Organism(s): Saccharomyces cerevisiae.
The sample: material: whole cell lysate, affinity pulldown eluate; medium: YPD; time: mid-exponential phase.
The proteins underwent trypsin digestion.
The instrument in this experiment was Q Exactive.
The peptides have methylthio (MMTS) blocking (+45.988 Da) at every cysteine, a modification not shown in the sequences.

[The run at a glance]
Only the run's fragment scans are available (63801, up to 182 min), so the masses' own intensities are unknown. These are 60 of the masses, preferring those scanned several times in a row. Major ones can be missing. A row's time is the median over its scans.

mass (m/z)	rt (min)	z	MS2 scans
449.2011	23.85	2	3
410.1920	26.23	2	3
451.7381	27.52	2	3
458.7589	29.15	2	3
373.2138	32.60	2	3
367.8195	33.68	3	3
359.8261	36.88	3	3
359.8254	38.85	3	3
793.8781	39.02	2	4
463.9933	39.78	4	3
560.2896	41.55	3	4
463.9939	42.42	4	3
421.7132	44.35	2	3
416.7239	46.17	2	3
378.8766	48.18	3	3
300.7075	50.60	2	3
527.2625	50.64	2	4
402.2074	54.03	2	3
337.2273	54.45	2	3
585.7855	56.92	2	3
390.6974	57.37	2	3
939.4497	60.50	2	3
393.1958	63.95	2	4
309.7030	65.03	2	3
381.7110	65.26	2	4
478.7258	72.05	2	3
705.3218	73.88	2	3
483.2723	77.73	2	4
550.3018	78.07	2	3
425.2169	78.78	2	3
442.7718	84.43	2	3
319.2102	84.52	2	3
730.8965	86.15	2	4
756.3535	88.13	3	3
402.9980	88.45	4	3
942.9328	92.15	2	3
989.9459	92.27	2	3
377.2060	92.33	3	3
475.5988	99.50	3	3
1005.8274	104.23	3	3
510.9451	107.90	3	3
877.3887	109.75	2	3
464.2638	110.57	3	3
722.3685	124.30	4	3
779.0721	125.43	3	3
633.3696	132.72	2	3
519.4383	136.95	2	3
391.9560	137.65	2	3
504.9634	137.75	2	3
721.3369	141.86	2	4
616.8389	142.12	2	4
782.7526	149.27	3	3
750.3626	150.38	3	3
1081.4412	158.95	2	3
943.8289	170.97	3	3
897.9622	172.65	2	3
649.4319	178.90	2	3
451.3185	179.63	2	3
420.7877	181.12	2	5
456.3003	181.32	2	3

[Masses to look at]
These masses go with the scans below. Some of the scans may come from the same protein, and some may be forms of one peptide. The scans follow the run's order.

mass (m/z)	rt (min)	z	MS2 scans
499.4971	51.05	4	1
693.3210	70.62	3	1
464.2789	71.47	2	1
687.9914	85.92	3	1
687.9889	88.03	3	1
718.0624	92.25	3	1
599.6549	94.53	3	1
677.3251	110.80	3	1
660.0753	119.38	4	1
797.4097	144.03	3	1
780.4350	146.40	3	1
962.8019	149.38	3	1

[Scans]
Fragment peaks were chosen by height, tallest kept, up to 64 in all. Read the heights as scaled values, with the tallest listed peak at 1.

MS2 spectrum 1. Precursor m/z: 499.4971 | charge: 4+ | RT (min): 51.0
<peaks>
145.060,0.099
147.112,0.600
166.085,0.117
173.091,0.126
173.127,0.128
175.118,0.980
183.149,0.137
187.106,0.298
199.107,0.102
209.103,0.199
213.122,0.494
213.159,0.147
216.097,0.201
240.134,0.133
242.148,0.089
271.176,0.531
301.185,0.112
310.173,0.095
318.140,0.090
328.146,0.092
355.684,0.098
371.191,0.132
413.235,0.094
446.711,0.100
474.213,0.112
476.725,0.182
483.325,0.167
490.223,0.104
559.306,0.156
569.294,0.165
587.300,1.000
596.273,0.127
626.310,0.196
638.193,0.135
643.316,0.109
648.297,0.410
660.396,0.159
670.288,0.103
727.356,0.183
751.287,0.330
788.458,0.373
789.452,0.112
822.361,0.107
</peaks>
Assigned peaks:
147.11: y1
173.09: b3^2
199.11: b2-NH3
216.10: internal GAS
310.17: y2
328.15: b3-NH3
474.21: b4
559.31: a5
569.29: y5
587.30: b5
626.31: y6
648.30: y12^2
727.36: y7
Leading candidate: KSEELISQDTHTGASTYK
Probability correct: 99%
From: 60S ribosomal export protein NMD3 (NMD3, P38861)

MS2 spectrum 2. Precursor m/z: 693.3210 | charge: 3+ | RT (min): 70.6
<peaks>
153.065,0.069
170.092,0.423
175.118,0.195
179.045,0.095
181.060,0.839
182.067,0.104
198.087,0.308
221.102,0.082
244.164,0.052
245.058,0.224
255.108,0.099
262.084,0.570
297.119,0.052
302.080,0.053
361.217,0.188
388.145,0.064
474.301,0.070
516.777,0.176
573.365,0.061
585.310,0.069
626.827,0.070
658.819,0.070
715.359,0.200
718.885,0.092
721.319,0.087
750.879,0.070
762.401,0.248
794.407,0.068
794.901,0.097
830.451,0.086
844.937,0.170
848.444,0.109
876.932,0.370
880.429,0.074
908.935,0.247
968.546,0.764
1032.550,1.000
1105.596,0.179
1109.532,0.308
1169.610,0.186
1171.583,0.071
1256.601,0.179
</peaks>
Assigned peaks:
175.12: y1
198.09: b2-CH4SO
245.06: b2-NH3
255.11: b3-CH4SO
262.08: b2
302.08: b3-NH3
361.22: y3
474.30: y4
573.37: y5
658.82: y11^2
715.36: y12^2
750.88: y13^2
794.41: y14^2
880.43: y16^2
908.94: y17^2
Leading candidate: NM[Oxidation]GGDSAIMHPSQM[Dioxidation]VISVR
Probability correct: 50%
Alternative assignments: NM[Oxidation]GGDSAIM[Dioxidation]HPSQMVISVR, 35%
From: Clathrin heavy chain (CHC1, P22137)

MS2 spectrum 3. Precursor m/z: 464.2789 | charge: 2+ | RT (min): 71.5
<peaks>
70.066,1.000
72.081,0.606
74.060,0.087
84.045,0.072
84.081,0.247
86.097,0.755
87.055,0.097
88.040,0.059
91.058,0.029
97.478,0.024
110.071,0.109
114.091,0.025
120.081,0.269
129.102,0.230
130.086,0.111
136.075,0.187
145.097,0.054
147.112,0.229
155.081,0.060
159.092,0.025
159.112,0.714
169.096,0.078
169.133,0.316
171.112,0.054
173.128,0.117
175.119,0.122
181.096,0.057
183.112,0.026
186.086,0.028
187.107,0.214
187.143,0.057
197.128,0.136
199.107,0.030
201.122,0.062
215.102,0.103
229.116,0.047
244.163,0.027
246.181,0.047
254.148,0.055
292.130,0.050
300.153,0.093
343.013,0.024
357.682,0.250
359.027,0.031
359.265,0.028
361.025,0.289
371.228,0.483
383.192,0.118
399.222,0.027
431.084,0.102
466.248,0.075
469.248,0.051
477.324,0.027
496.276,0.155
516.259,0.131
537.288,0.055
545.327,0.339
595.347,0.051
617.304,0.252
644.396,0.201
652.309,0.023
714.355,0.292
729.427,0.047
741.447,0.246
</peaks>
Assigned peaks:
70.07: P immonium
72.08: V immonium
84.05: E-H2O immonium
84.08: K-NH3 immonium
86.10: L/I immonium
129.10: y1-H2O
130.09: y1-NH3
147.11: y1
159.11: a2
169.10: b2-H2O
169.13: internal VP-CO
187.11: b2
197.13: internal VP
246.18: y2
254.15: internal PVG
300.15: internal GEI
359.27: y3
371.23: y7^2
383.19: internal PVGE
399.22: internal VGEI
496.28: internal PVGEI
545.33: y5
644.40: y6
741.45: y7
Leading candidate: SVPVGEIVK
Probability correct: 99%
From: Protein SDS23 (SDS23, P53172)

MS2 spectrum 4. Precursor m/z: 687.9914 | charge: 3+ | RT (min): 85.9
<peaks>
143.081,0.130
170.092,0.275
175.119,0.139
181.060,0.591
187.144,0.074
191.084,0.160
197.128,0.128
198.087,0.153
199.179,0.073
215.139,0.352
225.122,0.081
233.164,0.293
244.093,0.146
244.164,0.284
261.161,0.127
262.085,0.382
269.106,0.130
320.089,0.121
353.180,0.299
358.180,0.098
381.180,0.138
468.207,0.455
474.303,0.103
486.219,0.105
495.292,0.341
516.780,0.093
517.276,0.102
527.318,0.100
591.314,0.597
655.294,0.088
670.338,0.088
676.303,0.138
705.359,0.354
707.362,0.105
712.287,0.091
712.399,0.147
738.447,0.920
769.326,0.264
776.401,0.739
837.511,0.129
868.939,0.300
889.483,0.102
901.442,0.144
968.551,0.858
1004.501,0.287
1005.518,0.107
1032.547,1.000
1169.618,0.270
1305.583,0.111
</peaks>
Assigned peaks:
175.12: y1
198.09: b2-CH4SO
262.09: b2
474.30: y4
516.78: y9^2
707.36: y12^2
968.55: y9-CH4SO
1032.55: y9
1169.62: y10
Leading candidate: NM[Oxidation]GGDSAIMHPSQM[Oxidation]VISVR
Probability correct: 90%
From: Clathrin heavy chain (CHC1, P22137)

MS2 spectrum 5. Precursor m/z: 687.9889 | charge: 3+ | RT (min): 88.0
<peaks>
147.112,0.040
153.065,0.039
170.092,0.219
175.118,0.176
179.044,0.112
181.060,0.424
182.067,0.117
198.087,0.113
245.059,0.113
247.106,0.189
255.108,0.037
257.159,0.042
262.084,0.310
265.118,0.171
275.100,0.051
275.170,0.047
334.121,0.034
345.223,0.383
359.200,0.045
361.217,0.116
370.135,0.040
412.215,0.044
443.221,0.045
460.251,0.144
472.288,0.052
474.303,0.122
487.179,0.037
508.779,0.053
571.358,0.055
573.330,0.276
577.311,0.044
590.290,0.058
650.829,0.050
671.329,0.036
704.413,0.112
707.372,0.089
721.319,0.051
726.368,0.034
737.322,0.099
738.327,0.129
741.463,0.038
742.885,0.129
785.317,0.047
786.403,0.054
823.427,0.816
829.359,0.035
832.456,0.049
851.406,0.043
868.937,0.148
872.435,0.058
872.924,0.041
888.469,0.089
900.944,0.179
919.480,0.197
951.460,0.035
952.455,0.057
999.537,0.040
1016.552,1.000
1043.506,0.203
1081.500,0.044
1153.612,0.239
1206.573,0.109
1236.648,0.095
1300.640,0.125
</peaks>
Same precursor as scan 4, but 2 min later. A modification may sit on another residue here, which would move the fragments between the two sites. Shared peaks include that scan's b2, y1, y4 and y12^2.
Assigned peaks:
175.12: y1
198.09: b2-CH4SO
245.06: b2-NH3
255.11: b3-CH4SO
257.16: y2-NH3
262.08: b2
361.22: y3
460.25: y8^2
474.30: y4
508.78: y9^2
577.31: y10^2
650.83: y11^2
704.41: y6
707.37: y12^2
742.89: y13^2
786.40: y14^2
832.46: y7
868.94: y17-CH4SO^2
872.44: y16^2
900.94: y17^2
999.54: y9-NH3
1016.55: y9
1153.61: y10
1236.65: y11-CH4SO
1300.64: y11
Leading candidate: NM[Oxidation]GGDSAIM[Oxidation]HPSQMVISVR
Probability correct: 99%
From: Clathrin heavy chain (CHC1, P22137)

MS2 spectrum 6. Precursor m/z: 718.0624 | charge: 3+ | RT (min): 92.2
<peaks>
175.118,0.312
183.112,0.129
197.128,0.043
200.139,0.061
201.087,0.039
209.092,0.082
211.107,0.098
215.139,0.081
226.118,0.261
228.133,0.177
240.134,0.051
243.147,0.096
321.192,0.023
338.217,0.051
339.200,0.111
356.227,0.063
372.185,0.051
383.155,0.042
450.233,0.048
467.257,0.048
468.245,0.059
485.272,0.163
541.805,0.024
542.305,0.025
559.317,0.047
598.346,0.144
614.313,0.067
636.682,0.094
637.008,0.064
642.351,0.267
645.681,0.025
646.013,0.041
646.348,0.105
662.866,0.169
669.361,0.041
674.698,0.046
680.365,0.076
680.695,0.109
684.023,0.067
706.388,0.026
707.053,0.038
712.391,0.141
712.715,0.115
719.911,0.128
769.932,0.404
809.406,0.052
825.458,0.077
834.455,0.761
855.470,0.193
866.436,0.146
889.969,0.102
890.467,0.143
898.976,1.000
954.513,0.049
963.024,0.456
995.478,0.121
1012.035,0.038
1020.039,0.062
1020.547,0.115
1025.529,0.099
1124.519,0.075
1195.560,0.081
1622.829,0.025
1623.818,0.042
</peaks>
Assigned peaks:
175.12: y1
197.13: internal PV
200.14: a2
211.11: b2-NH3
215.14: internal TI
228.13: b2
338.22: b3-H2O
339.20: b3-NH3
356.23: b3
372.19: internal NKE
467.26: b4-H2O
468.25: b4-NH3
485.27: b4
541.81: y9^2
542.31: y9^2 M+1
598.35: y10^2
614.31: b5
642.35: y16^3
662.87: y11^2
680.37: y17^3
680.70: y17^3 M+1
712.39: precursor-NH3^3
769.93: y13^2
834.46: y14^2
855.47: y7
889.97: y15-H2O^2
890.47: y15-NH3^2
898.98: y15^2
954.51: y16-NH3^2
963.02: y16^2
1020.04: y17^2
1020.55: y17^2 M+1
Leading candidate: LNKEETIELARPVLQQDR
Probability correct: 99%
From: Clathrin heavy chain (CHC1, P22137)

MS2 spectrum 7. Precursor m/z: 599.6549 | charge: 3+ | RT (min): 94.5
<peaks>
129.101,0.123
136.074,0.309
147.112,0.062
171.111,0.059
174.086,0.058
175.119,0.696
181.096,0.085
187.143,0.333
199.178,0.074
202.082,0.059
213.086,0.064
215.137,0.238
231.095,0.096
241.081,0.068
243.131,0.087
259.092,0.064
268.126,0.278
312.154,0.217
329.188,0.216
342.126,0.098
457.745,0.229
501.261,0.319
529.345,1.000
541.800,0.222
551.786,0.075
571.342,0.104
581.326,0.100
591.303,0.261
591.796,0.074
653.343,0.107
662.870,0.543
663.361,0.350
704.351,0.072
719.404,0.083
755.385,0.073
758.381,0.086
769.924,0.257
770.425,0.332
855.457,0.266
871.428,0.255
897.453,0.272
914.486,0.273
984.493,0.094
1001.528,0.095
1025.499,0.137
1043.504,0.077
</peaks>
Compared with scan 6, the neutral mass is about 355.22 Da lighter. Shared peaks include that scan's y1, y7, y9^2, y11^2 and y13^2. Moved by the same mass: scan 6's b5 to 259.09 (b2 here).
Assigned peaks:
175.12: y1
231.10: a2
241.08: b2-H2O
259.09: b2
342.13: b3-H2O
541.80: y9^2
662.87: y11^2
719.40: y12^2
769.92: y13^2
770.43: y13^2 M+1
855.46: y7
Leading candidate: EETIELARPVLQQDR
Probability correct: 90%
From: Clathrin heavy chain (CHC1, P22137)

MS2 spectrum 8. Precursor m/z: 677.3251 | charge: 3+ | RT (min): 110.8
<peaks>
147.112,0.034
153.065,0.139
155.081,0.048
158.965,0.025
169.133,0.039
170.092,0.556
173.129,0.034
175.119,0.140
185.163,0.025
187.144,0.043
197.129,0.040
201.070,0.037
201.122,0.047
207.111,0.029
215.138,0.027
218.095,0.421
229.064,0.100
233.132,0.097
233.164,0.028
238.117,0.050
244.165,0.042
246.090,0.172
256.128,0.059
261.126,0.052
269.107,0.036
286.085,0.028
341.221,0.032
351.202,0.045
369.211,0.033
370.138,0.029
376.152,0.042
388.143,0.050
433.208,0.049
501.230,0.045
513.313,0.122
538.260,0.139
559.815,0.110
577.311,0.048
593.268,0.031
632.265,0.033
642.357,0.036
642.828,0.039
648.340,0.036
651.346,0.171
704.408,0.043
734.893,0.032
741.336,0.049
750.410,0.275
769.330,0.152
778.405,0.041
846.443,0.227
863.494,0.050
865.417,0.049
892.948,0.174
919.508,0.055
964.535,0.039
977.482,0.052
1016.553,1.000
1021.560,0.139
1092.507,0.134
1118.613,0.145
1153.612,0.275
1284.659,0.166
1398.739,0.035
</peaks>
Compared with scan 5, this peptide measures about 31.99 Da lighter. Recurring here: scan 5's y1, y6, y9, y10 and y10^2.
Assigned peaks:
173.13: internal IS-CO
175.12: y1
201.12: internal IS
218.10: a2
229.06: b2-NH3
246.09: b2
269.11: internal MH
286.09: b3-NH3
577.31: y10^2
642.83: y11^2
704.41: y6
734.89: y13^2
778.41: y14^2
892.95: y17^2
919.51: y8
1016.55: y9
1153.61: y10
1284.66: y11
Leading candidate: NMGGDSAIMHPSQMVISVR
Probability correct: 99%
From: Clathrin heavy chain (CHC1, P22137)

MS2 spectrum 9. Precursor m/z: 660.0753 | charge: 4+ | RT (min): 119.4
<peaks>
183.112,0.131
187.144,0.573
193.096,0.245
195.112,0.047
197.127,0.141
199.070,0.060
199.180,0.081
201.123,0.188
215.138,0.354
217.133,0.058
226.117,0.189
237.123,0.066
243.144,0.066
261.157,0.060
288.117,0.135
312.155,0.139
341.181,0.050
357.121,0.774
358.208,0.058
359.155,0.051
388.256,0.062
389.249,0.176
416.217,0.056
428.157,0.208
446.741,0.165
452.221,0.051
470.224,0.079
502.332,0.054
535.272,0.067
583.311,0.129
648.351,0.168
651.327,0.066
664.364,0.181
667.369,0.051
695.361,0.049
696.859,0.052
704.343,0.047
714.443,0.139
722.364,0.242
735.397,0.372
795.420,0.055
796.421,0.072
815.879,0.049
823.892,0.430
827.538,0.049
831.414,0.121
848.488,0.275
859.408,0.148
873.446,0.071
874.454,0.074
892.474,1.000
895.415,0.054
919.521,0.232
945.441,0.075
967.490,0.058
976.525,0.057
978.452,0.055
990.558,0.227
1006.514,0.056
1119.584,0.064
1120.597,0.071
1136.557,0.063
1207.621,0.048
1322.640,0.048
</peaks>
Assigned peaks:
187.14: a2
197.13: b2-H2O
215.14: b2
288.12: internal AES
341.18: internal TAAP
389.25: y3
446.74: y8^2
502.33: y4
583.31: b6-H2O
651.33: y5
722.36: y6
823.89: y14^2
831.41: b8-H2O
859.41: y15^2
892.47: y8
945.44: y17^2
1006.51: y9
Leading candidate: ITAESVFTAAPYNHENGIACINKK
Probability correct: 90%
From: Clathrin heavy chain (CHC1, P22137)

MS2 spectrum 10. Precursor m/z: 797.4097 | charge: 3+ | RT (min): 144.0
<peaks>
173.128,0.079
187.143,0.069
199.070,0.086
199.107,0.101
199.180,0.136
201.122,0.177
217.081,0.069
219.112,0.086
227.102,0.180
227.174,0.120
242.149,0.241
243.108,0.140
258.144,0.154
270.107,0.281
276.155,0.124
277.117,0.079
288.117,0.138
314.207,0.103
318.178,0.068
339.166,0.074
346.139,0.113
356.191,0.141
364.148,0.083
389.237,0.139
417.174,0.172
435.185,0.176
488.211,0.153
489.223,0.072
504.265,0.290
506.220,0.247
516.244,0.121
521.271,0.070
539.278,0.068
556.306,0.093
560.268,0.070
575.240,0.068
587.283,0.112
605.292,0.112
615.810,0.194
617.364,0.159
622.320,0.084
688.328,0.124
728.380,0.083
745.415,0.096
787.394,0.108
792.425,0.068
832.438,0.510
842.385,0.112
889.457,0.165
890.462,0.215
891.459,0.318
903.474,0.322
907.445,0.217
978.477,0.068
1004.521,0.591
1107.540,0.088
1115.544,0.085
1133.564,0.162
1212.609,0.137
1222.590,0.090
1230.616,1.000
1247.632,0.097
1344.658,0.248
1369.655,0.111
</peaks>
Assigned peaks:
173.13: internal SL-CO
199.07: internal SE-H2O
199.11: internal PE-CO
199.18: internal LL-CO
201.12: internal SL
217.08: internal SE
219.11: internal FA
227.10: internal PE
227.17: internal LL
242.15: internal LQ
243.11: internal QN
258.14: y2-H2O
270.11: b3-H2O
276.16: y2
277.12: internal EF
288.12: b3
314.21: internal SLL
318.18: internal FAV
346.14: internal SEF-H2O
356.19: internal LQN
364.15: internal SEF
389.24: y3
417.17: b4-H2O
435.19: b4
488.21: b5-H2O
504.27: y4
506.22: b5
587.28: b6-H2O
605.29: b6
615.81: y11^2
728.38: y6-NH3
745.42: y6
787.39: b8-H2O
832.44: y7
903.47: y8
1004.52: y9
1115.54: y10-H2O
1133.56: y10
1212.61: y11-H2O
1230.62: y11
1344.66: y12
1369.66: b13-NH3
Leading candidate: ASEFAVSLLQNPETASQIDIEK
Probability correct: 99%
From: Clathrin heavy chain (CHC1, P22137)

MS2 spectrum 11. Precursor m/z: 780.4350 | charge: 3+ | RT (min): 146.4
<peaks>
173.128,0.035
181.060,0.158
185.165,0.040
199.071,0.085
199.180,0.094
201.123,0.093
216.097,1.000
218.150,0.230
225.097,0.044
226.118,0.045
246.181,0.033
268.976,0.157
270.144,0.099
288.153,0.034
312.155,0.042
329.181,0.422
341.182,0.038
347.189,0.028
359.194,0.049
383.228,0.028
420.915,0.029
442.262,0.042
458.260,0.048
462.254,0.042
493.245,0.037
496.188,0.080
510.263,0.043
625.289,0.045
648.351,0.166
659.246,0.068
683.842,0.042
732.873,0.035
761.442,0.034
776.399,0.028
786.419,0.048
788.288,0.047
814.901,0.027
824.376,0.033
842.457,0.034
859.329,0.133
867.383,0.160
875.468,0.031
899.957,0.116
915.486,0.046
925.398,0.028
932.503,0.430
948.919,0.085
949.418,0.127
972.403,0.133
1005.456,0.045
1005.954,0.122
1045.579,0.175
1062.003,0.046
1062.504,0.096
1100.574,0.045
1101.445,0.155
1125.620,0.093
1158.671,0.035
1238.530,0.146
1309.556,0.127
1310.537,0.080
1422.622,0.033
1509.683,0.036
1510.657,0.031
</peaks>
Assigned peaks:
173.13: a2
201.12: b2
246.18: y2
270.14: b3-H2O
288.15: b3
312.16: internal VDP
359.19: internal SSIA
383.23: b4-H2O
462.25: y4
510.26: internal PQGNL
648.35: y6
761.44: y7
875.47: y8
915.49: y9-NH3
932.50: y9
1045.58: y10
1158.67: y11
Leading candidate: ISSIAVVDPQGNLIGNISVTDVK
Probability correct: 90%
From: Protein SDS23 (SDS23, P53172)
Looks chimeric with: SQLLYSHSLAHELAEYCEAK, 3+, precursor 780.03. Ions: b2 216.10, y2 218.15, b3 329.18, y3 347.19, b4 442.26, y4 496.19, y6 788.29, y7 859.33, b10 1100.57, y11 1309.56

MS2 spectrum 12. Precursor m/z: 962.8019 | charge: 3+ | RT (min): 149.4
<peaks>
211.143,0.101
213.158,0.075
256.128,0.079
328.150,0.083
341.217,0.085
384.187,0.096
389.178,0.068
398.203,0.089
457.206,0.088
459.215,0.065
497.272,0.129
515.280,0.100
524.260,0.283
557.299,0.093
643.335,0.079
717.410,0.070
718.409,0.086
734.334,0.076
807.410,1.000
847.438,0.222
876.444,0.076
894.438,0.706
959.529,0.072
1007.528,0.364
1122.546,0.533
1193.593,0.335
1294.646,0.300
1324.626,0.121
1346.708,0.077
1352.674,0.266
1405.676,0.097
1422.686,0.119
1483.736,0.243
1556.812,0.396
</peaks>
Assigned peaks:
398.20: b4-H2O
497.27: b5-H2O
515.28: b5
524.26: y3
643.34: b6
807.41: y6
876.44: y7-H2O
894.44: y7
1007.53: y8
1122.55: y9
1193.59: y10
1294.65: y11
1405.68: y12-NH3
1422.69: y12
Leading candidate: ISNTVQFM[Oxidation]DPTTLQTADLSPSVYWR
Probability correct: 90%
From: 60S ribosomal export protein NMD3 (NMD3, P38861)

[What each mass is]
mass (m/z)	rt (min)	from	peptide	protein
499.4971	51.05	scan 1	KSEELISQDTHTGASTYK	NMD3
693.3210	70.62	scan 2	NM[Oxidation]GGDSAIMHPSQM[Dioxidation]VISVR (site uncertain)	CHC1
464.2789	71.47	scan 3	SVPVGEIVK	SDS23
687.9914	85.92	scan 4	NM[Oxidation]GGDSAIMHPSQM[Oxidation]VISVR	CHC1
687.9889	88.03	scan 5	NM[Oxidation]GGDSAIM[Oxidation]HPSQMVISVR	CHC1
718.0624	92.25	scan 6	LNKEETIELARPVLQQDR	CHC1
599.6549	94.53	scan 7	EETIELARPVLQQDR	CHC1
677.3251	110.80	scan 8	NMGGDSAIMHPSQMVISVR	CHC1
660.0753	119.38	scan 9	ITAESVFTAAPYNHENGIACINKK	CHC1
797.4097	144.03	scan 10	ASEFAVSLLQNPETASQIDIEK	CHC1
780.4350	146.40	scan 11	ISSIAVVDPQGNLIGNISVTDVK	SDS23
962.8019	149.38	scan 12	ISNTVQFM[Oxidation]DPTTLQTADLSPSVYWR	NMD3

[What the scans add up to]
- Scans 1 and 12: 2 peptides of 60S ribosomal export protein NMD3 (NMD3, P38861). These scans cover residues 224-241 and 279-303 of its 518 residues.
- Scans 2, 4, 5, 6, 7, 8, 9 and 10: 5 peptides of Clathrin heavy chain (CHC1, P22137). These scans cover residues 64-82, 304-327, 431-448 and 533-554 of its 1653 residues.
- Scans 3 and 11: 2 peptides of Protein SDS23 (SDS23, P53172). These scans cover residues 176-184 and 298-320 of its 527 residues.